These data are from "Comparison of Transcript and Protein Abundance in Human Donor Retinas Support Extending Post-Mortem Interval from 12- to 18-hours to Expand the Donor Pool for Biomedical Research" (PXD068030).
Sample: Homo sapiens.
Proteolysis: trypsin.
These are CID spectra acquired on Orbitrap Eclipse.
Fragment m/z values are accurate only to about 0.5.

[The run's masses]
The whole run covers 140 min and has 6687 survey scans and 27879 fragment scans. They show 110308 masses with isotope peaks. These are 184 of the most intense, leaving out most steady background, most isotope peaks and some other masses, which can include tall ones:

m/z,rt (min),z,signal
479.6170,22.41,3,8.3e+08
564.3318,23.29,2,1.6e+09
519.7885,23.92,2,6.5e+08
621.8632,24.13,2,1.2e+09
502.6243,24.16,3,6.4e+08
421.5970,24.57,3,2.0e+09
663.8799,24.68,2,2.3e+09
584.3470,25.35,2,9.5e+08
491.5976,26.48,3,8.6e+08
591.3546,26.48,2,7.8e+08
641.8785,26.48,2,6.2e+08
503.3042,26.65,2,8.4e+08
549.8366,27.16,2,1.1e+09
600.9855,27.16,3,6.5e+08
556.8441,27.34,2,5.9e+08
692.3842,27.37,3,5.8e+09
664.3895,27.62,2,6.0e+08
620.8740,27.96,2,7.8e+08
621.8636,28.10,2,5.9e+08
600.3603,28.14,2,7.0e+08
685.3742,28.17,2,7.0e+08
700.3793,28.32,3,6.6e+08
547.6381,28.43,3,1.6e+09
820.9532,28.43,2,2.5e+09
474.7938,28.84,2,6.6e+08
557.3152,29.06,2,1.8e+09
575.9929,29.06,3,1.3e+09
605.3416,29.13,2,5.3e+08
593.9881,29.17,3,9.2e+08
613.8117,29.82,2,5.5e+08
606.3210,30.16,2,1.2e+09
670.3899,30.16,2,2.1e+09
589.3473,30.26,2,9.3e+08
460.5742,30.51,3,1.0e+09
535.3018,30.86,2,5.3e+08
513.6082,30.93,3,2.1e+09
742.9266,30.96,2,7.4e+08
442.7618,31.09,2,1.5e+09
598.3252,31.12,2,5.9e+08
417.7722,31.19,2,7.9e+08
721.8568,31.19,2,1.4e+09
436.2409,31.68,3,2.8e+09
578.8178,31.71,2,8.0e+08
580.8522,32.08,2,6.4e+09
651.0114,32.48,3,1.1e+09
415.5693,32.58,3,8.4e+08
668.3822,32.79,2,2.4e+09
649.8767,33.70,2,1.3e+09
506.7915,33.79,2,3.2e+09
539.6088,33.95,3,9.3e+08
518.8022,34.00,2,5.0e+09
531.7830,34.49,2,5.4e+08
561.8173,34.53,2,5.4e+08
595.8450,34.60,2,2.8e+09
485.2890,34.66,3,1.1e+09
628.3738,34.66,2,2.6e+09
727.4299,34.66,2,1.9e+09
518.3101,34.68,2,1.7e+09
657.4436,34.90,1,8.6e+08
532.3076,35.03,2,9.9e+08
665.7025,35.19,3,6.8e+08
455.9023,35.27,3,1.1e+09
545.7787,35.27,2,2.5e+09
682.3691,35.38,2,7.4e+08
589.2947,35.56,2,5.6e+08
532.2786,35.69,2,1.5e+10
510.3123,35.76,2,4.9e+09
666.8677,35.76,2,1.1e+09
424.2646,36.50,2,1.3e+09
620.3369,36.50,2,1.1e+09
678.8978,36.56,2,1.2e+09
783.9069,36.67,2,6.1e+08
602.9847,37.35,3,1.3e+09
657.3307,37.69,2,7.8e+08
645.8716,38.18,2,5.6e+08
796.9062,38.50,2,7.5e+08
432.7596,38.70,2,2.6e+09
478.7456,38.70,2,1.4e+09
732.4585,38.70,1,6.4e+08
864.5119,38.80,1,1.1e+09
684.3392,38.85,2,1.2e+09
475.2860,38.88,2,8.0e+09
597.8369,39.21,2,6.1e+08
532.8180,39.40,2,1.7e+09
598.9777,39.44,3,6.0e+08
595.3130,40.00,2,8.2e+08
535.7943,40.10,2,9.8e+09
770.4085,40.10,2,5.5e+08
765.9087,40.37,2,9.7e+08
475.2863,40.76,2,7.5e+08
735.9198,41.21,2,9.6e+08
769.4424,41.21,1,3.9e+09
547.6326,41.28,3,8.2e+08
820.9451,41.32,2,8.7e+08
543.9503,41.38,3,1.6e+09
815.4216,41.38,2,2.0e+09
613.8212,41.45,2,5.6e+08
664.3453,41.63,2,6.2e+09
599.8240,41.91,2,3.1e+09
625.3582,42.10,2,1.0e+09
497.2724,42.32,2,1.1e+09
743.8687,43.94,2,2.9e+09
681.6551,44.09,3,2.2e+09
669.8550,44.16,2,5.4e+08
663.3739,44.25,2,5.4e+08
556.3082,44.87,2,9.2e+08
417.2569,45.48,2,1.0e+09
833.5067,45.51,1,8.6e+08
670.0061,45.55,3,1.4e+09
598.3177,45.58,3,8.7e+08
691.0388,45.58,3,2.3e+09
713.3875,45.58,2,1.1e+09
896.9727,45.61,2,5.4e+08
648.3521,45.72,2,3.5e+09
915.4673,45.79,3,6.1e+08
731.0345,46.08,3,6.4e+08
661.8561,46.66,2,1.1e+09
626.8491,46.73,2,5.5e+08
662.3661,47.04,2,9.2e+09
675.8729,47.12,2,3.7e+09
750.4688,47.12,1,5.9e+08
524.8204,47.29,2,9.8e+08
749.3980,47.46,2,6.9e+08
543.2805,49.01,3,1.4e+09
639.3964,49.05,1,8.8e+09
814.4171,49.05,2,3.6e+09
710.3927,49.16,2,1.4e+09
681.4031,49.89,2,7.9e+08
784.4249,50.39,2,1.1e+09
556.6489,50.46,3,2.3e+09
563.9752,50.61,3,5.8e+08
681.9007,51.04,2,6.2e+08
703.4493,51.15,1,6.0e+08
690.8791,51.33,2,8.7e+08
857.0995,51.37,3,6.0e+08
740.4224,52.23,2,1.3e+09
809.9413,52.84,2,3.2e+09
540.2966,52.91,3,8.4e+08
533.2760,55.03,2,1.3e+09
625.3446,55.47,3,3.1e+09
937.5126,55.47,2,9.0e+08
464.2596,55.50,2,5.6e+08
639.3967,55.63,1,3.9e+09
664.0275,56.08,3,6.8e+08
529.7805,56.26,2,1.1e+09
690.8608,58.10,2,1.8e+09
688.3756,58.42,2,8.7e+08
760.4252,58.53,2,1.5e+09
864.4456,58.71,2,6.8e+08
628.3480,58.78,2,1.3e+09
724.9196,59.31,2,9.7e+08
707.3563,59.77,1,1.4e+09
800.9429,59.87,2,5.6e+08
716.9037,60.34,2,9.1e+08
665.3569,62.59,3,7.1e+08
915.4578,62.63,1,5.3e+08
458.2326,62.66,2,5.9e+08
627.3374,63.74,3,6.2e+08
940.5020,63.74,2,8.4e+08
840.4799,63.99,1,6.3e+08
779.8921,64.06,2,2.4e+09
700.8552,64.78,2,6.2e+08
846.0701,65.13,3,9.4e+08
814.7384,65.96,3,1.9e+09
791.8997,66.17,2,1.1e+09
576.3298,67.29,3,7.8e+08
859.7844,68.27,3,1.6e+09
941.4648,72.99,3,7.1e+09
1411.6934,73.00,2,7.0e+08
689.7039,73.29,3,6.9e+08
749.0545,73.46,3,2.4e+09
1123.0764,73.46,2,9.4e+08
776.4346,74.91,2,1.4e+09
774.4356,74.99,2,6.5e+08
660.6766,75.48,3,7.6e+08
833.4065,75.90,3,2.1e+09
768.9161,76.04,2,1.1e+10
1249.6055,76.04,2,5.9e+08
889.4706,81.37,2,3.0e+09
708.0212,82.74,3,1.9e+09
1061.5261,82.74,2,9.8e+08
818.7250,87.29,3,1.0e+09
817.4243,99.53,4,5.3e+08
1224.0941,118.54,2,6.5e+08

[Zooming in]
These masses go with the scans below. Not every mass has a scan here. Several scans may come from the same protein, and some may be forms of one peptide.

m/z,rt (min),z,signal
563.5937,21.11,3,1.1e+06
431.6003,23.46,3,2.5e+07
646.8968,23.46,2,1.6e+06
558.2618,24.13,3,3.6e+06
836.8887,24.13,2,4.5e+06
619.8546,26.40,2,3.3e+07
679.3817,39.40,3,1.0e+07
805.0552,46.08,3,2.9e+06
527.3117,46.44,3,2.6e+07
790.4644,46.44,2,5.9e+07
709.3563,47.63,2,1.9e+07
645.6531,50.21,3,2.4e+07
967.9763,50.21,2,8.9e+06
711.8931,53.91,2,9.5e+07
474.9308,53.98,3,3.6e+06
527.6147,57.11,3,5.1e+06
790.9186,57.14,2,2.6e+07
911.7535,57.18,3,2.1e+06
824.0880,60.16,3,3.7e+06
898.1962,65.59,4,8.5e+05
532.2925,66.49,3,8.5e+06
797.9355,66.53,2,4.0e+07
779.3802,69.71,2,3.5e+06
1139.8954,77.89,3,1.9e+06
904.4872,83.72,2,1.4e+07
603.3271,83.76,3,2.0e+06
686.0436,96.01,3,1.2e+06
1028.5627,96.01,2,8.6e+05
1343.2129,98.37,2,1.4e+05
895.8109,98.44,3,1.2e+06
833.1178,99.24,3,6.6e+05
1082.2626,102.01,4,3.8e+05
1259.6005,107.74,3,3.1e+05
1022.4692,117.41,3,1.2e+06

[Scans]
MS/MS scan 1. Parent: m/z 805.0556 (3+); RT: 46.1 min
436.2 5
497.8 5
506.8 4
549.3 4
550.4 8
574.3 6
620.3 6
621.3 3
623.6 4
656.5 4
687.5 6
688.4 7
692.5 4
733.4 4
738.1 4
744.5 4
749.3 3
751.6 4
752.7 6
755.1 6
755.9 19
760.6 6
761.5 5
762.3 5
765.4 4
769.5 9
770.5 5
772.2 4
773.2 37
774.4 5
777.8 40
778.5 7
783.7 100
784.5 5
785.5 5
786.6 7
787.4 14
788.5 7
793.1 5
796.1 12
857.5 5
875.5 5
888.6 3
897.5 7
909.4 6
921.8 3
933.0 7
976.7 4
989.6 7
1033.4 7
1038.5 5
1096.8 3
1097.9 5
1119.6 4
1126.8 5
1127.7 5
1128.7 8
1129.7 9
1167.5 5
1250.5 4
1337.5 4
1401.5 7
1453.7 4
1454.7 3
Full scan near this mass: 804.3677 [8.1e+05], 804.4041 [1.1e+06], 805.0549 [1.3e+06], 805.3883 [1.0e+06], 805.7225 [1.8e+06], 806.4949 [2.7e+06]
Assigned peaks: 436.2 (y3 +C[+57.0215]TR) | 549.3 (y4 +L) | 620.3 (y5 +A) | 749.3 (y6 +E) | 909.4 (y7 +C[+57.0215]) | 1038.5 (y8 +E) | 1167.5 (y9 +E) | 1401.5 (y11 +SM[+15.9949]) | 769.5 (y12++ +H) | 574.3 (b3 +[+304.2071]-AVV) | 687.5 (b4 +L) | 875.5 (b6 +TS) | 506.8 (b7++ +H) | 550.4 (b8++ +S) | 688.4 (b10++ +M[+15.9949]E) | 897.5 (b13++ +EC[+57.0215]E) | 933.0 (b14++ +A) | 989.6 (b15++ +L) | 857.5 (b6-H2O)
Assignment: [+304.2071]-AVVLTSHSM[+15.9949]EEC[+57.0215]EALC[+57.0215]TR
Reliability: very strong

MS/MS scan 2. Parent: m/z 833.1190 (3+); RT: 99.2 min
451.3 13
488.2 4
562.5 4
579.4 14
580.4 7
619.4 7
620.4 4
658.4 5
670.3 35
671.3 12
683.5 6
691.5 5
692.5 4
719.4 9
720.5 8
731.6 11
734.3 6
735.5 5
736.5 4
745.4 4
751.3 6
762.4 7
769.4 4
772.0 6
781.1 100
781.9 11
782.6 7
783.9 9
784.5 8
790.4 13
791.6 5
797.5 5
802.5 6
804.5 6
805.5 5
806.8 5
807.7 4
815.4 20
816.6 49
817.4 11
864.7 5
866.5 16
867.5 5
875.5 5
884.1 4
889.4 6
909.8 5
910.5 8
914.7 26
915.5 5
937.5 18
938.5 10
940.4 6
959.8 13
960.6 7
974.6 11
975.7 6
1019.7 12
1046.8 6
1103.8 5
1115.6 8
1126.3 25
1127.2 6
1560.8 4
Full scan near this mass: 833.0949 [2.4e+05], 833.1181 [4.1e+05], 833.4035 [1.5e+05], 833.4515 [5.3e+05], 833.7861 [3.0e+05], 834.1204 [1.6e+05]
Assigned peaks: 670.3 (y6) | 769.4 (y7 +V) | 866.5 (y8 +P) | 937.5 (y9 +A) | 691.5 (b4) | 804.5 (b5 +L) | 875.5 (b6 +A) | 974.6 (b7 +V) | 1103.8 (b8 +E) | 731.6 (b11++ +DDQ) | 1560.8 (b12 +V) | 781.1 (b12++) | 816.6 (b13++ +A) | 914.7 (b15++ +PV) | 1019.7 (b17++ +PL) | 1126.3 (b19++ +NV) | 658.4 (b10-H2O++) | 772.0 (b12-H2O++) | 671.3 (y6 M+1) | 867.5 (y8 M+1) | 938.5 (y9 M+1) | 975.7 (b7 M+1)
Assignment: [+304.2071]-LSDALAVEDDQVAPVPLNVVE
Reliability: strong

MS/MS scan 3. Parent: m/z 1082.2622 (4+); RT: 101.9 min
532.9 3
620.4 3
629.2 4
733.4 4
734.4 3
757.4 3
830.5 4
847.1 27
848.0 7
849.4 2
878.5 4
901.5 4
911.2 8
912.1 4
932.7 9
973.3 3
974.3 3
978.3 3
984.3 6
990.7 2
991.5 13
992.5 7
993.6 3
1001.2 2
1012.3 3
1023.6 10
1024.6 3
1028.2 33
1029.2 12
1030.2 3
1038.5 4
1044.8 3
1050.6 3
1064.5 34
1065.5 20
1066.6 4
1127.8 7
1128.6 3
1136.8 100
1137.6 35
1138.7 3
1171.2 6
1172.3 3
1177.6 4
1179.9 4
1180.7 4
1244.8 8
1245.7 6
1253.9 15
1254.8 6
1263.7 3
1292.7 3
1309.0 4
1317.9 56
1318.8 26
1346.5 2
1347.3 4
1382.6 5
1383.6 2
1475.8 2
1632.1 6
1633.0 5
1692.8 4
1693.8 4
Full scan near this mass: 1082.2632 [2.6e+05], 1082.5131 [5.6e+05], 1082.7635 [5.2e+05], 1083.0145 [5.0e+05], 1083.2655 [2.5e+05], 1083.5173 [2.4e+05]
Assigned peaks: 620.4 (y5) | 733.4 (y6 +L) | 1064.5 (y9 +PSF) | 1177.6 (y10 +I) | 1292.7 (y11 +D) | 1692.8 (y15) | 847.1 (y15++) | 1028.2 (y18++ +SFQ) | 1023.6 (b16++) | 1136.8 (b18++ +LI) | 1253.9 (b20++ +SF) | 1317.9 (b21++ +Q) | 1065.5 (y9 M+1) | 1693.8 (y15 M+1)
Assignment: [+304.2071]-DDAEGLLLMEEEGHSDLISFQPTDSDIPSFLEDSNR
Reliability: strong

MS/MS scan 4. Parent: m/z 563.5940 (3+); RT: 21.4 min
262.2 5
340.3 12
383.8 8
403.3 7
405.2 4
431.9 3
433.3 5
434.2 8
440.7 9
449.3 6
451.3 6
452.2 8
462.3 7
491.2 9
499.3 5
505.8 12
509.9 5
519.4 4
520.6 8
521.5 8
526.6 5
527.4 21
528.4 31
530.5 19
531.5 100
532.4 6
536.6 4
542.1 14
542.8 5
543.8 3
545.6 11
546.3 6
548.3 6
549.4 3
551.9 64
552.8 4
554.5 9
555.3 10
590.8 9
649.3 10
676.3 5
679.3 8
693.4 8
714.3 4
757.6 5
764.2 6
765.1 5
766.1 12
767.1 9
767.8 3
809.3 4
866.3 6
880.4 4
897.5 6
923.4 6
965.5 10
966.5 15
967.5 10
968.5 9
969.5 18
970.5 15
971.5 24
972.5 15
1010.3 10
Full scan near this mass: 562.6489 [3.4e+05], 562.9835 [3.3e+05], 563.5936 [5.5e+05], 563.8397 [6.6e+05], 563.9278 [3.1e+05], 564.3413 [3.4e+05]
Assigned peaks: 262.2 (y2 +SR) | 491.2 (y4 +ND) | 649.3 (y6 +SA) | 809.3 (y7 +C[+57.0215]) | 405.2 (y7++) | 866.3 (y8 +G) | 923.4 (y9 +G) | 462.3 (y9++) | 1010.3 (y10 +S) | 505.8 (y10++) | 452.2 (b1 +[+304.2071]-M[+15.9949]) | 679.3 (b3 +VQ) | 340.3 (b3++) | 383.8 (b4++ +S) | 880.4 (b6 +GG) | 440.7 (b6++) | 714.3 (b11++) | 555.3 (b8-H2O++) | 590.8 (b9-H2O++)
Assignment: [+304.2071]-M[+15.9949]VQSGGC[+57.0215]SANDSR
Reliability: strong

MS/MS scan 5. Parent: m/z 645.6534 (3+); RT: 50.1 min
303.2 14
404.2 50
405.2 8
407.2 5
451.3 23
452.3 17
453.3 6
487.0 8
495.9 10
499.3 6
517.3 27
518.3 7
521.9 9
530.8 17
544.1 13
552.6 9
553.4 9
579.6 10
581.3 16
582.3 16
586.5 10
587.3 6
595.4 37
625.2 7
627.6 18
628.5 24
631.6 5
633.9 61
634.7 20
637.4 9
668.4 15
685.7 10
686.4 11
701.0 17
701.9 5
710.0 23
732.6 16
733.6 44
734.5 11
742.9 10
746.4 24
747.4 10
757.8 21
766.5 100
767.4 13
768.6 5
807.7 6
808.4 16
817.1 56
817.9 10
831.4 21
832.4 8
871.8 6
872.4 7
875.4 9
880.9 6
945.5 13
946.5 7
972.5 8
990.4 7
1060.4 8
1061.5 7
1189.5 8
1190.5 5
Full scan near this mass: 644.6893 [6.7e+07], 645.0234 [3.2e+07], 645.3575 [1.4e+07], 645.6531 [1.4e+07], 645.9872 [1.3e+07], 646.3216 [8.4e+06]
Assigned peaks: 303.2 (y2 +QR) | 404.2 (y3 +T) | 517.3 (y4 +L) | 746.4 (y6 +TQ) | 875.4 (y7 +E) | 990.4 (y8 +D) | 495.9 (y8++) | 552.6 (y9++ +N) | 581.3 (b2 +[+304.2071]-FE) | 668.4 (b3 +S) | 831.4 (b4 +Y) | 945.5 (b5 +N) | 1060.4 (b6 +D) | 530.8 (b6++) | 1189.5 (b7 +E) | 595.4 (b7++) | 710.0 (b9++ +TQ) | 766.5 (b10++ +L) | 817.1 (b11++ +T) | 880.9 (b12++ +Q) | 499.3 (y4-H2O) | 972.5 (y8-H2O) | 521.9 (b6-H2O++) | 701.0 (b9-H2O++) | 405.2 (y3 M+1) | 518.3 (y4 M+1) | 747.4 (y6 M+1) | 832.4 (b4 M+1) | 946.5 (b5 M+1) | 1061.5 (b6 M+1) | 1190.5 (b7 M+1)
Assignment: [+304.2071]-FESYNDETQLTQR
Reliability: very strong

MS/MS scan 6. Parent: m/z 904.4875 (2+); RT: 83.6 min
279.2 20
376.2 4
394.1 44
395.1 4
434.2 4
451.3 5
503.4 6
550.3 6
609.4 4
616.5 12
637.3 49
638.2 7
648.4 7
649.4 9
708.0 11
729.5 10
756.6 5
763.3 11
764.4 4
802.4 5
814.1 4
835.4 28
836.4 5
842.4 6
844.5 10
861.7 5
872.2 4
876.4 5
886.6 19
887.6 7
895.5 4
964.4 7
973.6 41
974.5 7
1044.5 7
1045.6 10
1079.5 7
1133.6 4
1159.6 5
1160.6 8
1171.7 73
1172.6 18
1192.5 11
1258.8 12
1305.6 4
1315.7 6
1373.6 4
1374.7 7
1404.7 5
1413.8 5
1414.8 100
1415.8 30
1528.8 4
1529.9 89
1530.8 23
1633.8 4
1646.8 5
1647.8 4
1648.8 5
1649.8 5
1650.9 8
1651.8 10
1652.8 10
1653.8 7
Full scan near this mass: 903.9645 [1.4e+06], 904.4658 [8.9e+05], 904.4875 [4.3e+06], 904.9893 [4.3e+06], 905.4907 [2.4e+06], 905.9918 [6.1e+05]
Assigned peaks: 279.2 (y2 +PY) | 394.1 (y3 +D) | 550.3 (y5 +GV) | 637.3 (y6 +S) | 835.4 (y8 +PT) | 964.4 (y9 +E) | 1079.5 (y10 +D) | 1192.5 (y11 +L) | 1305.6 (y12 +I) | 1404.7 (y13 +V) | 503.4 (b2 +[+304.2071]-VV) | 616.5 (b3 +I) | 729.5 (b4 +L) | 844.5 (b5 +D) | 973.6 (b6 +E) | 1171.7 (b8 +PT) | 1258.8 (b9 +S) | 1315.7 (b10 +G) | 1414.8 (b11 +V) | 1529.9 (b12 +D) | 895.5 (p-H2O++) | 395.1 (y3 M+1) | 638.2 (y6 M+1) | 836.4 (y8 M+1) | 974.5 (b6 M+1) | 1172.6 (b8 M+1) | 1415.8 (b11 M+1) | 1530.8 (b12 M+1)
Assignment: [+304.2071]-VVILDEPTSGVDPY
Reliability: very strong

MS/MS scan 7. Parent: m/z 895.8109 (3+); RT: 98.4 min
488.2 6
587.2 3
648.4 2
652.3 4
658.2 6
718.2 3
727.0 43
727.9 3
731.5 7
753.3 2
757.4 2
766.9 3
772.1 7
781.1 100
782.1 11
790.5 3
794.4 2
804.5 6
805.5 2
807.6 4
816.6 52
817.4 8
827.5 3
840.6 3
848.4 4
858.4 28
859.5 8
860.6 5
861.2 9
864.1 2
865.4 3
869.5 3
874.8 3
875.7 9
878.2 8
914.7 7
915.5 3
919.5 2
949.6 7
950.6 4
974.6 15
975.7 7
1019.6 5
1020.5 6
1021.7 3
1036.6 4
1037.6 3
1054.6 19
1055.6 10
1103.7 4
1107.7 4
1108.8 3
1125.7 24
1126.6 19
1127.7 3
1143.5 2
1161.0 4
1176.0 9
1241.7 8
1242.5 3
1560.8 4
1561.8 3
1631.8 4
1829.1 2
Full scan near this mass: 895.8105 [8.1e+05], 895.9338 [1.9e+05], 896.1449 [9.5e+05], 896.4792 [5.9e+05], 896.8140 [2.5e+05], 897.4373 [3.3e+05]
Compared with scan 2, the neutral mass is about 188.08 Da heavier. Shared peaks include scan 2's b7, b8, b11++, b12, b12++, b13++, b15++ and b17++. Shifted by that mass: scan 2's y6 to 858.4 (y8 here), y8 to 1054.6 (y10 here), y9 to 1125.7 (y11 here).
Assigned peaks: 648.4 (y6) | 858.4 (y8 +PL) | 1054.6 (y10 +PV) | 1125.7 (y11 +A) | 804.5 (b5) | 875.7 (b6 +A) | 974.6 (b7 +V) | 1103.7 (b8 +E) | 731.5 (b11++ +DDQ) | 1560.8 (b12 +V) | 781.1 (b12++) | 1631.8 (b13 +A) | 816.6 (b13++) | 914.7 (b15++ +PV) | 1019.6 (b17++ +PL) | 1176.0 (b20++ +NVV) | 1036.6 (y10-H2O) | 1107.7 (y11-H2O) | 807.6 (b13-H2O++) | 805.5 (b5 M+1) | 859.5 (y8 M+1) | 975.7 (b7 M+1) | 1055.6 (y10 M+1) | 1108.8 (y11-H2O M+1) | 1126.6 (y11 M+1) | 1561.8 (b12 M+1)
Assignment: [+304.2071]-LSDALAVEDDQVAPVPLNVVETS
Reliability: strong

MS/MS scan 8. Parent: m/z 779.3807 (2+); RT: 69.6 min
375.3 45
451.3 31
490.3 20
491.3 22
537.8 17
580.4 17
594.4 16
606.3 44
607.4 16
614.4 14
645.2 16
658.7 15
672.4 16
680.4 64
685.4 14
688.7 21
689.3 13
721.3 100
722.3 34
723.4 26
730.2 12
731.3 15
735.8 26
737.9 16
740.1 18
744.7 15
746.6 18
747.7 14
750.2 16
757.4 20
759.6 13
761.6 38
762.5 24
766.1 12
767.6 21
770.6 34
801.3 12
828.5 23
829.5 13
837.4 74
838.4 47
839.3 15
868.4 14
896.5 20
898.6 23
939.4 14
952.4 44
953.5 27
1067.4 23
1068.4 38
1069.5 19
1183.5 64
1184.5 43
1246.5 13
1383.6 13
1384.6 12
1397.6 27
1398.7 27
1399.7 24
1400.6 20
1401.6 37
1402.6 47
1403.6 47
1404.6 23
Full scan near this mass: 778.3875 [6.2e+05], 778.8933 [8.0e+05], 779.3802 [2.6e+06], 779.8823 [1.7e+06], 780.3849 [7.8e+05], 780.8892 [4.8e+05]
Assigned peaks: 375.3 (y3 +SLR) | 490.3 (y4 +D) | 837.4 (y7 +FAE) | 952.4 (y8 +D) | 1067.4 (y9 +N[+0.9840]) | 491.3 (b1 +[+304.2071]-W) | 606.3 (b2 +N[+0.9840]) | 721.3 (b3 +D) | 868.4 (b4 +F) | 939.4 (b5 +A) | 1068.4 (b6 +E) | 1183.5 (b7 +D) | 1383.6 (b9 +SL) | 770.6 (p-H2O++) | 607.4 (b2 M+1) | 722.3 (b3 M+1) | 838.4 (y7 M+1) | 953.5 (y8 M+1) | 1069.5 (b6 M+1) | 1184.5 (b7 M+1) | 1384.6 (b9 M+1)
Assignment: [+304.2071]-WN[+0.9840]DFAEDSLR
Reliability: very strong

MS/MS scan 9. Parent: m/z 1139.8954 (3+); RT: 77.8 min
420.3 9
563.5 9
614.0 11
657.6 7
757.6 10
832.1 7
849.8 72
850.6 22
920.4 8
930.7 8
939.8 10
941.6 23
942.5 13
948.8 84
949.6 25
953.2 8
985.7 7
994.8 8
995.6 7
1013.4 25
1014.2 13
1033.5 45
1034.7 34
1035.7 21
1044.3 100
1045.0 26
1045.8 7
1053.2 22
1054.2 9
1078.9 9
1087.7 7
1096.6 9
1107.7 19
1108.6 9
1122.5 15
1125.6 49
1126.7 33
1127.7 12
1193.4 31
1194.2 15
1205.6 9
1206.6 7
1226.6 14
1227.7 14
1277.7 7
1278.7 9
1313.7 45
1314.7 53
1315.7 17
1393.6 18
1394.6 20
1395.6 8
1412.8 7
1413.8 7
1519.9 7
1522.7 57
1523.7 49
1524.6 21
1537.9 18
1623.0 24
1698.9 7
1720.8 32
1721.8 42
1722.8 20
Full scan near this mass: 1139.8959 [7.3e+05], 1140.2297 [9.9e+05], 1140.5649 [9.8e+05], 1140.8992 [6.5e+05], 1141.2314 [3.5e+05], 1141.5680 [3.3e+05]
Assigned peaks: 941.6 (y9) | 1125.6 (y11 +PS) | 563.5 (y11++) | 1226.6 (y12 +T) | 614.0 (y12++) | 1313.7 (y13 +S) | 657.6 (y13++) | 1412.8 (y14 +V) | 849.8 (y17++ +PST) | 948.8 (y19++ +PT) | 1013.4 (y20++ +E) | 1078.9 (y21++ +M) | 1193.4 (y24++ +N[+0.9840]GG) | 420.3 (b1 +[+304.2071]-D) | 920.4 (b6) | 1033.5 (b7 +I) | 1205.6 (b9 +N[+0.9840]G) | 1393.6 (b11 +GM) | 1522.7 (b12 +E) | 1720.8 (b14 +PT) | 953.2 (b16++ +PS) | 1053.2 (b18++ +TV) | 1096.6 (b19++ +S) | 1087.7 (b19-H2O++) | 1278.7 (b23-H2O++) | 757.6 (y15++ or y7) | 942.5 (y9 M+1) | 1034.7 (b7 M+1) | 1126.7 (y11 M+1) | 1206.6 (b9 M+1) | 1413.8 (y14 M+1) | 1523.7 (b12 M+1) | 1721.8 (b14 M+1)
Assignment: [+304.2071]-DPSSNDIN[+0.9840]GGMEPTPSTVSTPSPSADLLGLR
Reliability: moderate

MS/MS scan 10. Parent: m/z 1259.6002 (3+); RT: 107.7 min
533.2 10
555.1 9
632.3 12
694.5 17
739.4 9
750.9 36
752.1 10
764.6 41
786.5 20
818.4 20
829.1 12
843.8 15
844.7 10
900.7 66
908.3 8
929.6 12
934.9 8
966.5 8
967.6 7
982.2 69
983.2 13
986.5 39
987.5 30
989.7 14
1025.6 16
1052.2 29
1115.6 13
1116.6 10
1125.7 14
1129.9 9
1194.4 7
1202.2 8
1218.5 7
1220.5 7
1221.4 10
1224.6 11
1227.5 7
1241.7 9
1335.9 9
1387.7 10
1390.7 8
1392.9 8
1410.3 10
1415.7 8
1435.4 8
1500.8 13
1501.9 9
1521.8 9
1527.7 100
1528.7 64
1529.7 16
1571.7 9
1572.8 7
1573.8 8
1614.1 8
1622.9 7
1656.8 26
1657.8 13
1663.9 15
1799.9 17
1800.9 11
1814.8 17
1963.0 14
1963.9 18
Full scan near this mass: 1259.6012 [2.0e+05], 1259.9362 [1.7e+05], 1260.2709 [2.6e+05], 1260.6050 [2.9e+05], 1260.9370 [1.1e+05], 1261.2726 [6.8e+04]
Assigned peaks: 533.2 (y4) | 632.3 (y5 +V) | 818.4 (y6 +W) | 986.5 (y8 +PA) | 1115.6 (y9 +E) | 1527.7 (y13) | 764.6 (y13++) | 1656.8 (y14 +E) | 829.1 (y14++) | 1814.8 (y16 +SA) | 908.3 (y16++) | 989.7 (y17++ +Y) | 739.4 (b4) | 966.5 (b6 +QV) | 1224.6 (b8 +EE) | 1387.7 (b9 +Y) | 694.5 (b9++) | 1500.8 (b10 +I) | 750.9 (b10++) | 1571.7 (b11 +A) | 786.5 (b11++) | 1799.9 (b13 +DL) | 900.7 (b13++) | 1963.0 (b14 +Y) | 982.2 (b14++) | 1025.6 (b15++ +S) | 1125.7 (b17++ +AE) | 1622.9 (b26++) | 1227.5 (y10-NH3) | 1052.2 (b16-H2O++) | 987.5 (y8 M+1) | 1116.6 (y9 M+1) | 1501.9 (b10 M+1) | 1528.7 (y13 M+1) | 1572.8 (b11 M+1) | 1657.8 (y14 M+1) | 1800.9 (b13 M+1) | 1963.9 (b14 M+1)
Assignment: [+304.2071]-DGYVQVEEYIADLYSAEPGEEEPAWVQTER
Reliability: very strong

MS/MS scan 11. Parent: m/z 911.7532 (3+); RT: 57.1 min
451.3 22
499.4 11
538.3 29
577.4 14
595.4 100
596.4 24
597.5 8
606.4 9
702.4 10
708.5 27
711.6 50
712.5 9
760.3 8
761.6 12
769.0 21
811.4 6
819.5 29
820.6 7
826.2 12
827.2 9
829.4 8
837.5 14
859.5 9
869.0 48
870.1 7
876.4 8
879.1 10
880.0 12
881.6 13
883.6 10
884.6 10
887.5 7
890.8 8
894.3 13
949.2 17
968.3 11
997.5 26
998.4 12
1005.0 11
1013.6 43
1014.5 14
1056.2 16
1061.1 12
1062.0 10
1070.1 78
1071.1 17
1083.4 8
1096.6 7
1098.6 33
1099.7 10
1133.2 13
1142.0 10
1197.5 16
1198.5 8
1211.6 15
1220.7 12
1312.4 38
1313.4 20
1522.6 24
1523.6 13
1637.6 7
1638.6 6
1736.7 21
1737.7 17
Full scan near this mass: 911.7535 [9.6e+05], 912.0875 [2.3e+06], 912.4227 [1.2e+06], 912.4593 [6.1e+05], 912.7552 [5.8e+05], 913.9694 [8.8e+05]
Assigned peaks: 451.3 (y1 +K[+304.2071]) | 538.3 (y2 +S) | 595.4 (y3 +G) | 708.5 (y4 +I) | 837.5 (y5 +E) | 997.5 (y6 +C[+57.0215]) | 499.4 (y6++) | 1096.6 (y7 +V) | 1211.6 (y8 +D) | 606.4 (y8++) | 711.6 (y10++ +PI) | 769.0 (y11++ +D) | 826.2 (y12++ +N) | 883.6 (y13++ +D) | 760.3 (b4) | 968.3 (b6 +C[+47.9847]G) | 1083.4 (b7 +D) | 1197.5 (b8 +N) | 1312.4 (b9 +D) | 1522.6 (b11 +PI) | 1637.6 (b12 +D) | 1736.7 (b13 +V) | 869.0 (b13++) | 949.2 (b14++ +C[+57.0215]) | 1013.6 (b15++ +E) | 1070.1 (b16++ +I) | 1098.6 (b17++ +G) | 1142.0 (b18++ +S) | 577.4 (y3-H2O) | 702.4 (y10-H2O++) | 1061.1 (b16-H2O++) | 819.5 (b12++ or y5-H2O) | 596.4 (y3 M+1) | 998.4 (y6 M+1) | 1198.5 (b8 M+1) | 1313.4 (b9 M+1) | 1523.6 (b11 M+1) | 1638.6 (b12 M+1) | 1737.7 (b13 M+1)
Assignment: [+304.2071]-HTGC[+57.0215]C[+47.9847]GDNDPIDVC[+57.0215]EIGSK[+304.2071]
Reliability: strong

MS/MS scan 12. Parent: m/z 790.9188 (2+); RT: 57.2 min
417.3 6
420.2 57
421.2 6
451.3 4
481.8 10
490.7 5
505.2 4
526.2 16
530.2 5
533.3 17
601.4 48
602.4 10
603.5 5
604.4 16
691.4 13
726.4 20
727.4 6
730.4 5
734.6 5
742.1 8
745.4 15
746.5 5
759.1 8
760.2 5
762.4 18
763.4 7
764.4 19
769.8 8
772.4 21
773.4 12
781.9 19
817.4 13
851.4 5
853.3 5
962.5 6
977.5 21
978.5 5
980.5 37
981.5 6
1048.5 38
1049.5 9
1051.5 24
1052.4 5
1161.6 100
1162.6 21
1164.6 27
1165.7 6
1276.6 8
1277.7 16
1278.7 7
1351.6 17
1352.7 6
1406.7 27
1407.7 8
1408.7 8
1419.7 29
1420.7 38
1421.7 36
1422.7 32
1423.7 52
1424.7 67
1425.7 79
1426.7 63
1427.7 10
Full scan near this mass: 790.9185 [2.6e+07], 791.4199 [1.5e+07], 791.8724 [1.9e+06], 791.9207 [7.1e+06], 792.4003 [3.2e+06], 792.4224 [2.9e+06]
Assigned peaks: 417.3 (y3 +LER) | 601.4 (y5 +AL) | 730.4 (y6 +E) | 817.4 (y7 +S) | 977.5 (y8 +C[+57.0215]) | 1048.5 (y9 +A) | 1161.6 (y10 +I) | 420.2 (b1 +[+304.2071]-D) | 533.3 (b2 +I) | 604.4 (b3 +A) | 764.4 (b4 +C[+57.0215]) | 851.4 (b5 +S) | 980.5 (b6 +E) | 1051.5 (b7 +A) | 1164.6 (b8 +L) | 1277.7 (b9 +L) | 1406.7 (b10 +E) | 962.5 (b6-H2O) | 505.2 (a2) | 781.9 (p-H2O++) | 421.2 (b1 M+1) | 602.4 (y5 M+1) | 978.5 (y8 M+1) | 981.5 (b6 M+1) | 1049.5 (y9 M+1) | 1052.4 (b7 M+1) | 1162.6 (y10 M+1) | 1165.7 (b8 M+1) | 1278.7 (b9 M+1) | 1407.7 (b10 M+1)
Assignment: [+304.2071]-DIAC[+57.0215]SEALLER
Reliability: very strong

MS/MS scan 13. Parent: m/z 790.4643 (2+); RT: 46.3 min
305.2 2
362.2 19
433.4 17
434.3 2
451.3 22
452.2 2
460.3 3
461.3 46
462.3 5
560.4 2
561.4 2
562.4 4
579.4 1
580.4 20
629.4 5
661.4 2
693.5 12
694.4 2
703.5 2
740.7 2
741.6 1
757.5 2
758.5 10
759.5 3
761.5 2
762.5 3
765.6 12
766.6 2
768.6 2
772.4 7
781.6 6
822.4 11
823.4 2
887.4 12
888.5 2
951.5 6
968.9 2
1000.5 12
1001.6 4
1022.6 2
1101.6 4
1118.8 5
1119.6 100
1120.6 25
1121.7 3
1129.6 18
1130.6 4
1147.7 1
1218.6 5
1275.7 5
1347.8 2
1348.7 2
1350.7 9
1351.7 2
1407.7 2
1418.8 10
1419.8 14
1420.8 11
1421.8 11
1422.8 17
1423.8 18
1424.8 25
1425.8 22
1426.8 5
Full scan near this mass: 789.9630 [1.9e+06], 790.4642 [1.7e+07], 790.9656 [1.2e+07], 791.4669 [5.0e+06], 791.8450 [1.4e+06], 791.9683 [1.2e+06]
Assigned peaks: 451.3 (y1 +K[+304.2071]) | 580.4 (y2 +E) | 693.5 (y3 +I) | 822.4 (y4 +E) | 951.5 (y5 +E) | 1022.6 (y6 +A) | 1119.6 (y7 +P) | 560.4 (y7++) | 1218.6 (y8 +V) | 362.2 (b1 +[+304.2071]-G) | 461.3 (b2 +V) | 629.4 (b4 +PA) | 758.5 (b5 +E) | 887.4 (b6 +E) | 1000.5 (b7 +I) | 1129.6 (b8 +E) | 562.4 (y2-H2O) | 433.4 (a2 or y1-H2O) | 781.6 (p-H2O++) | 452.2 (y1 M+1) | 462.3 (b2 M+1) | 694.4 (y3 M+1) | 759.5 (b5 M+1) | 823.4 (y4 M+1) | 888.5 (b6 M+1) | 1001.6 (b7 M+1) | 1120.6 (y7 M+1) | 1130.6 (b8 M+1)
Assignment: [+304.2071]-GVPAEEIEK[+304.2071]
Reliability: very strong

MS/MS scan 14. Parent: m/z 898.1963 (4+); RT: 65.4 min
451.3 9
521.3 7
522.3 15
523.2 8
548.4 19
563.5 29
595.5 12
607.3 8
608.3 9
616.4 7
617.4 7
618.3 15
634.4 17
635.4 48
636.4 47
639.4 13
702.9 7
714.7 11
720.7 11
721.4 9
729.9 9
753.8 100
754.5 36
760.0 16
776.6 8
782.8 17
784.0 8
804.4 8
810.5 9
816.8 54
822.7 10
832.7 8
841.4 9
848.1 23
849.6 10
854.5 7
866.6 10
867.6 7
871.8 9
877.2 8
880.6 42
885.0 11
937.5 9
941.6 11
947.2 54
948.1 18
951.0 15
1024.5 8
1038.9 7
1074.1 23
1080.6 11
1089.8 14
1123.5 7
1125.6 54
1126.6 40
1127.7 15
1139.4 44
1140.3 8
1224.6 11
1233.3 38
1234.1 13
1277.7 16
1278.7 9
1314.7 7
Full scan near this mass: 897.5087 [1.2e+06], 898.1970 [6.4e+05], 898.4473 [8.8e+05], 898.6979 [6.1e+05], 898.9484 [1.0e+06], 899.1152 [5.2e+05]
Assigned peaks: 941.6 (y9) | 1125.6 (y11 +PS) | 563.5 (y11++) | 849.6 (y17++) | 595.5 (b8++) | 848.1 (b13++) | 947.2 (b15++ +PT) | 1038.9 (b17++ +PS) | 1089.8 (b18++ +T) | 1139.4 (b19++ +V) | 1233.3 (b21++ +ST) | 1080.6 (b18-H2O++) | 548.4 (a2) | 1126.6 (y11 M+1)
Assignment: [+304.2071]-RDPSSNDIN[+0.9840]GGM[+15.9949]EPTPSTVSTPSPSADLLGLR
Reliability: weak
Not ruled out: [+304.2071]-RDPSSN[+0.9840]DINGGM[+15.9949]EPTPSTVSTPSPSADLLGLR (very weak)

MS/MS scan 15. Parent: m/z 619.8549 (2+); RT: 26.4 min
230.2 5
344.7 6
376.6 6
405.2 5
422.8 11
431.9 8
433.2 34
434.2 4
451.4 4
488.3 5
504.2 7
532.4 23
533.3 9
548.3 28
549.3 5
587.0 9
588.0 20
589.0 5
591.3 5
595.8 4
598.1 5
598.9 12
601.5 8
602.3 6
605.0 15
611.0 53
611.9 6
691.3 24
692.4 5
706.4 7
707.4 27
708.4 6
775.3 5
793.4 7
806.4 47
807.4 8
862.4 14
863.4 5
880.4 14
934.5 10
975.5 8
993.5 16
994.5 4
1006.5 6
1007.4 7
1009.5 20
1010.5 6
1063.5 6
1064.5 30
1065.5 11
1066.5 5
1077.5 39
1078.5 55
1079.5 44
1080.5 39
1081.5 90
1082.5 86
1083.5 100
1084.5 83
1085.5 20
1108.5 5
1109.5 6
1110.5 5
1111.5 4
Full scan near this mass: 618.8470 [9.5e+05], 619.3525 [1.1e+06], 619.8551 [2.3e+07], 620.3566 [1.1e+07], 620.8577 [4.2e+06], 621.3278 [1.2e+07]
Assigned peaks: 533.3 (y5) | 707.4 (y7 +SS) | 806.4 (y8 +V) | 433.2 (b1 +[+304.2071]-Q) | 532.4 (b2 +V) | 706.4 (b4 +SS) | 793.4 (b5 +S) | 880.4 (b6 +S) | 993.5 (b7 +L) | 1064.5 (b8 +A) | 601.5 (b3-H2O) | 862.4 (b6-H2O) | 975.5 (b7-H2O) | 405.2 (a1) | 591.3 (a3) | 611.0 (p-H2O++) | 434.2 (b1 M+1) | 708.4 (y7 M+1) | 807.4 (y8 M+1) | 994.5 (b7 M+1) | 1065.5 (b8 M+1)
Assignment: [+304.2071]-QVSSSSLAR
Reliability: very strong

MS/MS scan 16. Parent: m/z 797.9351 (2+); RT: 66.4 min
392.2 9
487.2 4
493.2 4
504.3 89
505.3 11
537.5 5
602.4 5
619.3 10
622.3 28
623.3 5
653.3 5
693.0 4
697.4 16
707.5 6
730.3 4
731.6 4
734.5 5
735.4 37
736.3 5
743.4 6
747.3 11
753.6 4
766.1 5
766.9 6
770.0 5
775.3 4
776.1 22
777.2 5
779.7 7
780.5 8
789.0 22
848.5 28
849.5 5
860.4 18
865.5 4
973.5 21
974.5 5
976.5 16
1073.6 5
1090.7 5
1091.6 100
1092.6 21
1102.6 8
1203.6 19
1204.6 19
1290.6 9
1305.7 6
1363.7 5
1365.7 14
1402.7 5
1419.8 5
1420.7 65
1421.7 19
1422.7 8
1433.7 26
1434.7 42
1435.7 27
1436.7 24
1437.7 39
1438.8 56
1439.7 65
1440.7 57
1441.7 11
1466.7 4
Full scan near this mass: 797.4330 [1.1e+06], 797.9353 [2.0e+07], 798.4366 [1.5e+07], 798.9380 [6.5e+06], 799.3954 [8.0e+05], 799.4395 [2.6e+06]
Assigned peaks: 504.3 (y4) | 619.3 (y5 +D) | 747.3 (y6 +Q) | 860.4 (y7 +L) | 973.5 (y8 +I) | 1102.6 (y9 +E) | 1203.6 (y10 +T) | 392.2 (b1 +[+304.2071]-S) | 493.2 (b2 +T) | 622.3 (b3 +E) | 735.4 (b4 +I) | 848.5 (b5 +L) | 976.5 (b6 +Q) | 1091.6 (b7 +D) | 1204.6 (b8 +L) | 1305.7 (b9 +T) | 1420.7 (b10 +D) | 730.3 (y6-NH3) | 1073.6 (b7-H2O) | 1402.7 (b10-H2O) | 707.5 (a4) | 789.0 (p-H2O++) | 505.3 (y4 M+1) | 623.3 (b3 M+1) | 736.3 (b4 M+1) | 849.5 (b5 M+1) | 974.5 (y8 M+1) | 1092.6 (b7 M+1) | 1421.7 (b10 M+1)
Assignment: [+304.2071]-STEILQDLTDR
Reliability: very strong

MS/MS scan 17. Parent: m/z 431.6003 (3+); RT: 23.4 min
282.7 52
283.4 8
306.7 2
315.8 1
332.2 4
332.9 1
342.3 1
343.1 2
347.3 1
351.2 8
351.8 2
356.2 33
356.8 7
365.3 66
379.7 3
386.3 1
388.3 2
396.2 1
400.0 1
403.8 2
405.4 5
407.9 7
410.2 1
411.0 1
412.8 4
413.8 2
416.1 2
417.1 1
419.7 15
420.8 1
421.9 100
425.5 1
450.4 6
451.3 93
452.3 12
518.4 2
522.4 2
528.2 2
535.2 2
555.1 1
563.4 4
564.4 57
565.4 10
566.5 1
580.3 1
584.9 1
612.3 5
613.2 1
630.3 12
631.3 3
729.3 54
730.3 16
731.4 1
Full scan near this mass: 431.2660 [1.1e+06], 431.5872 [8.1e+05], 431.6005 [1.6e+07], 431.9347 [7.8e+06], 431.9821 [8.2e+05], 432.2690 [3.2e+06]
Assigned peaks: 451.3 (y1 +K[+304.2071]) | 564.4 (y2 +I) | 282.7 (y2++) | 332.2 (y3++ +V) | 630.3 (b6) | 729.3 (b7 +V) | 365.3 (b7++) | 421.9 (b8++ +I) | 612.3 (b6-H2O) | 356.2 (b7-H2O++) | 452.3 (y1 M+1) | 565.4 (y2 M+1) | 613.2 (b6-H2O M+1) | 631.3 (b6 M+1) | 730.3 (b7 M+1)
Assignment: TRPSSTVIK[+304.2071]
Reliability: strong

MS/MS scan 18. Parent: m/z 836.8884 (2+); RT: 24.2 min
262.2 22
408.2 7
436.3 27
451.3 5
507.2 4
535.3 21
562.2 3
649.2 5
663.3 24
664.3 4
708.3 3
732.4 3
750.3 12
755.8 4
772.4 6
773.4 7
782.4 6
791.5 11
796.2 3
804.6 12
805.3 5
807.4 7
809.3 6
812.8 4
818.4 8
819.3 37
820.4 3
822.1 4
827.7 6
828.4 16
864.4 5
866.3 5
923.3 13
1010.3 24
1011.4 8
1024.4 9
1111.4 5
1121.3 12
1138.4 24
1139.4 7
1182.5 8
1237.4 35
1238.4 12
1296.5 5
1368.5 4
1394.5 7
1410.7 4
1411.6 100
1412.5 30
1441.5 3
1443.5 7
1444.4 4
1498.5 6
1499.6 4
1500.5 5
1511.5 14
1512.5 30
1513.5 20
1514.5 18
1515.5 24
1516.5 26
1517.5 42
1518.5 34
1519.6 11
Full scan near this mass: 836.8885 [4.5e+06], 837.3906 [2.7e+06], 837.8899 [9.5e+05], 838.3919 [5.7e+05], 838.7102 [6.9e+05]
Compared with scan 4, this peptide measures about 16.00 Da lighter. Recurring here: scan 4's y2, y6, y7, y8, y9 and y10. Moved by the same mass: that scan's b1 to 436.3, b3 to 663.3, b6 to 864.4.
Assigned peaks: 262.2 (y2 +SR) | 562.2 (y5 +AND) | 649.2 (y6 +S) | 809.3 (y7 +C[+57.0215]) | 866.3 (y8 +G) | 923.3 (y9 +G) | 1010.3 (y10 +S) | 1138.4 (y11 +Q) | 1237.4 (y12 +V) | 436.3 (b1 +[+304.2071]-M) | 535.3 (b2 +V) | 663.3 (b3 +Q) | 750.3 (b4 +S) | 807.4 (b5 +G) | 864.4 (b6 +G) | 1024.4 (b7 +C[+57.0215]) | 1111.4 (b8 +S) | 1182.5 (b9 +A) | 1296.5 (b10 +N) | 1411.6 (b11 +D) | 1498.5 (b12 +S) | 1121.3 (y11-NH3) | 732.4 (b4-H2O) | 1394.5 (b11-NH3) | 408.2 (a1) | 507.2 (a2) | 827.7 (p-H2O++) | 664.3 (b3 M+1) | 1011.4 (y10 M+1) | 1139.4 (y11 M+1) | 1238.4 (y12 M+1) | 1412.5 (b11 M+1) | 1499.6 (b12 M+1)
Assignment: [+304.2071]-MVQSGGC[+57.0215]SANDSR
Reliability: very strong

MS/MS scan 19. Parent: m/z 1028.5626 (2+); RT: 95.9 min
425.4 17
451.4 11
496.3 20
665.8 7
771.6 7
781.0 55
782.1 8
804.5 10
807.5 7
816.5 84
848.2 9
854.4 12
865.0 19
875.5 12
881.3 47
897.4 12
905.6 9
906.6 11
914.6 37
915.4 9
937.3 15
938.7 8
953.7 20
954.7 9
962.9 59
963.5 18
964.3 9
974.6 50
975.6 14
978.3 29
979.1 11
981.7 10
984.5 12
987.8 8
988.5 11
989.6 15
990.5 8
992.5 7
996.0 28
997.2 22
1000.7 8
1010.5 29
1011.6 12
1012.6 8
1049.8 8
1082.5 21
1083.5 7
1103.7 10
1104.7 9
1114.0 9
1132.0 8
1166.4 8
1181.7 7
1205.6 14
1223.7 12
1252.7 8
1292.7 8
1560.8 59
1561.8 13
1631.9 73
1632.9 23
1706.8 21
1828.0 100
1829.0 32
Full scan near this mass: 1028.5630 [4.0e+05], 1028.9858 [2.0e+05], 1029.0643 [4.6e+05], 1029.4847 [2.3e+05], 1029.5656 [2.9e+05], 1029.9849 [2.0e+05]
Against scan 2, this peptide measures about 441.22 Da lighter. The peaks in common include scan 2's b5, b6, b7, b8 and b12. Moved by the same mass: that scan's y8 to 425.4 (y4 here), y9 to 496.3 (y5 here).
Assigned peaks: 425.4 (y4) | 496.3 (y5 +A) | 1082.5 (y10) | 1181.7 (y11 +V) | 1252.7 (y12 +A) | 804.5 (b5) | 875.5 (b6 +A) | 974.6 (b7 +V) | 1103.7 (b8 +E) | 1560.8 (b12) | 1631.9 (b13 +A) | 1828.0 (b15 +PV) | 975.6 (b7 M+1) | 1083.5 (y10 M+1) | 1561.8 (b12 M+1) | 1632.9 (b13 M+1) | 1829.0 (b15 M+1)
Assignment: [+304.2071]-LSDALAVEDDQVAPVPL
Reliability: strong

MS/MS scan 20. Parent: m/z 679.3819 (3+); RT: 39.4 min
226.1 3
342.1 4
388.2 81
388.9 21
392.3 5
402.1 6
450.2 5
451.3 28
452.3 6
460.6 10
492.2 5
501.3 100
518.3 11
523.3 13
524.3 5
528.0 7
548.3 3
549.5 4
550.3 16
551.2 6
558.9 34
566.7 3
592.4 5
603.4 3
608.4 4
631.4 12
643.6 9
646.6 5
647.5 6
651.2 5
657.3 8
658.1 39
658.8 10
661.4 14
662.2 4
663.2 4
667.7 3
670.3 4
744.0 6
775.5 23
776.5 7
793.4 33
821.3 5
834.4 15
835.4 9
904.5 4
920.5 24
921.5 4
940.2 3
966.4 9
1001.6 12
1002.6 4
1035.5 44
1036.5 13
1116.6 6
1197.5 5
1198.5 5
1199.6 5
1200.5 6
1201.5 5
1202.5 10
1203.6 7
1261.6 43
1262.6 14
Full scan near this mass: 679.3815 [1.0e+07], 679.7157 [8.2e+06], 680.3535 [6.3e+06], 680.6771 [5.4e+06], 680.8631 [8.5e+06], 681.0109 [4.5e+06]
Assigned peaks: 451.3 (y1 +K[+304.2071]) | 226.1 (y1++) | 550.3 (y2 +V) | 775.5 (y4 +PQ) | 388.2 (y4++) | 904.5 (y5 +E) | 1001.6 (y6 +P) | 501.3 (y6++) | 1116.6 (y7 +D) | 558.9 (y7++) | 608.4 (y8++ +V) | 663.2 (b3 +[+304.2071]-NR[+0.9840]S) | 821.3 (b5 +SA) | 920.5 (b6 +V) | 460.6 (b6++) | 1035.5 (b7 +D) | 518.3 (b7++) | 566.7 (b8++ +P) | 1261.6 (b9 +E) | 631.4 (b9++) | 744.0 (b11++ +PQ) | 793.4 (b12++ +V) | 661.4 (y3-NH3) | 492.2 (y6-H2O++) | 548.3 (a2) | 452.3 (y1 M+1) | 551.2 (y2 M+1) | 662.2 (y3-NH3 M+1) | 776.5 (y4 M+1) | 921.5 (b6 M+1) | 1002.6 (y6 M+1) | 1036.5 (b7 M+1) | 1262.6 (b9 M+1)
Assignment: [+304.2071]-NR[+0.9840]SSAVDPEPQVK[+304.2071]
Reliability: moderate
Not ruled out: [+304.2071]-N[+0.9840]RSSAVDPEPQVK[+304.2071] (very weak)

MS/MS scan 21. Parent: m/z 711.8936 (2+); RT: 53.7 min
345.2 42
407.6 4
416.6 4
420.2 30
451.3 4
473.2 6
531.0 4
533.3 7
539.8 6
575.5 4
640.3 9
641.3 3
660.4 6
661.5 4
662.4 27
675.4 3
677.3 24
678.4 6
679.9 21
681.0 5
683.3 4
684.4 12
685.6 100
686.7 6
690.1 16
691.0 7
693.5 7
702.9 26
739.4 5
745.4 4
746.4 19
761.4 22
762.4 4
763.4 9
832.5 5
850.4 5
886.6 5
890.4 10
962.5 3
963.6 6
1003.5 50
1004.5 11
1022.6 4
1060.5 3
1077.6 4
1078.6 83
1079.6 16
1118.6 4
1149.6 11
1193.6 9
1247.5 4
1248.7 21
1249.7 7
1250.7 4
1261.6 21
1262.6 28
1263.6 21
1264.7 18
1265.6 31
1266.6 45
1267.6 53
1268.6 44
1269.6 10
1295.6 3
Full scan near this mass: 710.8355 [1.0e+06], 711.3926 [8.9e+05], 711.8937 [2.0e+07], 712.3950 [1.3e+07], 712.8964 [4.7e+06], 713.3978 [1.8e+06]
Assigned peaks: 345.2 (y3 +AVR) | 660.4 (y6 +SLD) | 761.4 (y7 +T) | 890.4 (y8 +E) | 1003.5 (y9 +I) | 420.2 (b1 +[+304.2071]-D) | 533.3 (b2 +I) | 662.4 (b3 +E) | 763.4 (b4 +T) | 850.4 (b5 +S) | 963.6 (b6 +L) | 1078.6 (b7 +D) | 1149.6 (b8 +A) | 1248.7 (b9 +V) | 745.4 (b4-H2O) | 746.4 (b4-NH3) | 832.5 (b5-H2O) | 1060.5 (b7-H2O) | 702.9 (p-H2O++) | 762.4 (y7 M+1) | 1004.5 (y9 M+1) | 1079.6 (b7 M+1) | 1249.7 (b9 M+1)
Assignment: [+304.2071]-DIETSLDAVR
Reliability: very strong

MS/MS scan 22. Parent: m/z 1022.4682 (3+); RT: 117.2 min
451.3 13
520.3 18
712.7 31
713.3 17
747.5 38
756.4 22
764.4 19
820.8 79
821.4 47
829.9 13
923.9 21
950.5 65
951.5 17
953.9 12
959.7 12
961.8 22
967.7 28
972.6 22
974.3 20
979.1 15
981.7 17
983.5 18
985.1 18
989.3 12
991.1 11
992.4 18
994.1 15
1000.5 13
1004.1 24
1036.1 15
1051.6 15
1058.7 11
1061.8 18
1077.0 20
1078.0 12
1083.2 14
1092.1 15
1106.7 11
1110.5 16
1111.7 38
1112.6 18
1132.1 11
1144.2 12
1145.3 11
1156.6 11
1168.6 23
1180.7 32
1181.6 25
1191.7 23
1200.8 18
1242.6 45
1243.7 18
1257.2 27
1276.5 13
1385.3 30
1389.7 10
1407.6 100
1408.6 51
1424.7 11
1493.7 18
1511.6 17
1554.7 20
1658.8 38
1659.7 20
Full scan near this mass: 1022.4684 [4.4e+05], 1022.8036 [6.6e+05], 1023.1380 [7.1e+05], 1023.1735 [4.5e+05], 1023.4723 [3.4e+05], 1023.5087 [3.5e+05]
Assigned peaks: 1110.5 (y9) | 1407.6 (y12 +PEA) | 1554.7 (y13 +F) | 520.3 (b2 +[+304.2071]-TN) | 764.4 (b4 +PF) | 821.4 (b5 +G) | 950.5 (b6 +E) | 1051.6 (b7 +T) | 1180.7 (b8 +E) | 1424.7 (b10 +DE) | 1511.6 (b11 +S) | 1658.8 (b12 +F) | 829.9 (b12++) | 1144.2 (b18++) | 1200.8 (b19++ +L) | 1257.2 (b20++ +L) | 1385.3 (b22++ +QQ) | 1389.7 (y12-H2O) | 1493.7 (b11-H2O) | 820.8 (b12-H2O++) | 1191.7 (b19-H2O++) | 951.5 (b6 M+1) | 1408.6 (y12 M+1) | 1659.7 (b12 M+1)
Assignment: [+304.2071]-TNPFGETEDESFPEAEDSLLQQMF
Reliability: very strong

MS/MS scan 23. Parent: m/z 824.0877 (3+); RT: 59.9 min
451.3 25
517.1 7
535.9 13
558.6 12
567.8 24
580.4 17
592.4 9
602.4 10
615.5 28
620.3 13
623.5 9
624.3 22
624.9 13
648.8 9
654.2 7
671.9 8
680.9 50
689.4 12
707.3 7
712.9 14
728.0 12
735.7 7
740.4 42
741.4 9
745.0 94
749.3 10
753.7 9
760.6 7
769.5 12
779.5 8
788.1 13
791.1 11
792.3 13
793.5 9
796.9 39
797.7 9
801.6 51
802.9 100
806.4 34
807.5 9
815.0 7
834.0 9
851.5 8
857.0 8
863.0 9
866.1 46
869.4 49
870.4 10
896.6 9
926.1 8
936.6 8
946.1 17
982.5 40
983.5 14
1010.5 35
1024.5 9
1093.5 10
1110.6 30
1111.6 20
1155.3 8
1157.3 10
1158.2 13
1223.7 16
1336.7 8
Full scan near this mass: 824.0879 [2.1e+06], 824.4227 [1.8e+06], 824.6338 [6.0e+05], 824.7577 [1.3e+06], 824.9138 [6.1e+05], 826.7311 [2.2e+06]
Assigned peaks: 451.3 (y1 +K[+304.2071]) | 580.4 (y2 +E) | 740.4 (y3 +C[+57.0215]) | 869.4 (y4 +E) | 982.5 (y5 +L) | 1110.6 (y6 +Q) | 1223.7 (y7 +L) | 1336.7 (y8 +L) | 788.1 (y10++ +HT) | 926.1 (y12++ +EM[+15.9949]) | 620.3 (b3 +[+304.2071]-EAD) | 749.3 (b4 +E) | 517.1 (b6++ +M[+15.9949]H) | 567.8 (b7++ +T) | 624.3 (b8++ +L) | 680.9 (b9++ +L) | 745.0 (b10++ +Q) | 801.6 (b11++ +L) | 866.1 (b12++ +E) | 946.1 (b13++ +C[+57.0215]) | 1010.5 (b14++ +E) | 851.5 (y4-H2O) | 1093.5 (y6-NH3) | 602.4 (b3-H2O) | 615.5 (b8-H2O++) | 671.9 (b9-H2O++) | 857.0 (b12-H2O++) | 592.4 (a3) | 741.4 (y3 M+1) | 870.4 (y4 M+1) | 1111.6 (y6 M+1)
Assignment: [+304.2071]-EADEM[+15.9949]HTLLQLEC[+57.0215]EK[+304.2071]
Reliability: very strong

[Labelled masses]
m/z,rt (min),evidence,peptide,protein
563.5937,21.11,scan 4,[+304.2071]-M[+15.9949]VQSGGC[+57.0215]SANDSR,CADPS
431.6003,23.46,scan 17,TRPSSTVIK[+304.2071],HP1BP3
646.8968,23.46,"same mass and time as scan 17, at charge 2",TRPSSTVIK[+304.2071],HP1BP3
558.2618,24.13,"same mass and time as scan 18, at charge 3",[+304.2071]-MVQSGGC[+57.0215]SANDSR,CADPS
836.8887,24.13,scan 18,[+304.2071]-MVQSGGC[+57.0215]SANDSR,CADPS
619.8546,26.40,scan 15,[+304.2071]-QVSSSSLAR,ABCA4
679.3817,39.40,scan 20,[+304.2071]-NR[+0.9840]SSAVDPEPQVK[+304.2071] (site uncertain),HP1BP3
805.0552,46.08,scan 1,[+304.2071]-AVVLTSHSM[+15.9949]EEC[+57.0215]EALC[+57.0215]TR,ABCA4
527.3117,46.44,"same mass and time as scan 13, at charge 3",[+304.2071]-GVPAEEIEK[+304.2071],ABCA4
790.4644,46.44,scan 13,[+304.2071]-GVPAEEIEK[+304.2071],ABCA4
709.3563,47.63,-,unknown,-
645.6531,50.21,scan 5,[+304.2071]-FESYNDETQLTQR,ABCA4
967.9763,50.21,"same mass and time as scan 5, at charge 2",[+304.2071]-FESYNDETQLTQR,ABCA4
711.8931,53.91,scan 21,[+304.2071]-DIETSLDAVR,ABCA4
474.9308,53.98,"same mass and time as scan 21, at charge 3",[+304.2071]-DIETSLDAVR,ABCA4
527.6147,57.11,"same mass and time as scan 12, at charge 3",[+304.2071]-DIAC[+57.0215]SEALLER,ABCA4
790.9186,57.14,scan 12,[+304.2071]-DIAC[+57.0215]SEALLER,ABCA4
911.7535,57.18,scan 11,[+304.2071]-HTGC[+57.0215]C[+47.9847]GDNDPIDVC[+57.0215]EIGSK[+304.2071],PPA1
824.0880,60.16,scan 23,[+304.2071]-EADEM[+15.9949]HTLLQLEC[+57.0215]EK[+304.2071],KTN1
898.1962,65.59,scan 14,[+304.2071]-RDPSSNDIN[+0.9840]GGM[+15.9949]EPTPSTVSTPSPSADLLGLR (only a guess),"AP2A1, if the peptide is right"
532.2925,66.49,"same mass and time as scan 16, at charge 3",[+304.2071]-STEILQDLTDR,ABCA4
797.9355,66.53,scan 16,[+304.2071]-STEILQDLTDR,ABCA4
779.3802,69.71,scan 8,[+304.2071]-WN[+0.9840]DFAEDSLR,OPA1
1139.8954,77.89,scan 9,[+304.2071]-DPSSNDIN[+0.9840]GGMEPTPSTVSTPSPSADLLGLR (uncertain),"AP2A1, if the peptide is right"
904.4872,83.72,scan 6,[+304.2071]-VVILDEPTSGVDPY,ABCA4
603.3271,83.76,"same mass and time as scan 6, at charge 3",[+304.2071]-VVILDEPTSGVDPY,ABCA4
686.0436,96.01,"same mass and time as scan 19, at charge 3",[+304.2071]-LSDALAVEDDQVAPVPL,KTN1
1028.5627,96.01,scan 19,[+304.2071]-LSDALAVEDDQVAPVPL,KTN1
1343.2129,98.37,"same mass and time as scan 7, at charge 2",[+304.2071]-LSDALAVEDDQVAPVPLNVVETS,KTN1
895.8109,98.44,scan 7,[+304.2071]-LSDALAVEDDQVAPVPLNVVETS,KTN1
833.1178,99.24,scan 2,[+304.2071]-LSDALAVEDDQVAPVPLNVVE,KTN1
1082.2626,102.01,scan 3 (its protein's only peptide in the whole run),[+304.2071]-DDAEGLLLMEEEGHSDLISFQPTDSDIPSFLEDSNR,TMEM94 (rests on one peptide)
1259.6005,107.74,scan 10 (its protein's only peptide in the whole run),[+304.2071]-DGYVQVEEYIADLYSAEPGEEEPAWVQTER,RCN3 (rests on one peptide)
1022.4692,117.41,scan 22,[+304.2071]-TNPFGETEDESFPEAEDSLLQQMF,APPL2

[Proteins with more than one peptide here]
- Scans 1, 5, 6, 12, 13, 15, 16 and 21: 8 peptides of Retinal-specific phospholipid-transporting ATPase ABCA4 (ABCA4, P78363). These scans cover residues 202-212, 525-537, 993-1002, 1082-1095, 1518-1528, 2041-2049, 2122-2139 and 2209-2217 of its 2273 residues.
- Scans 2, 7, 19 and 23: 4 peptides of Kinectin (KTN1, Q86UP2). These scans cover residues 86-108 and 1124-1138 of its 1357 residues.
- Scans 17 and 20: 2 peptides of Heterochromatin protein 1-binding protein 3 (HP1BP3, Q5SSJ5). These scans cover residues 246-258 and 509-517 of its 553 residues.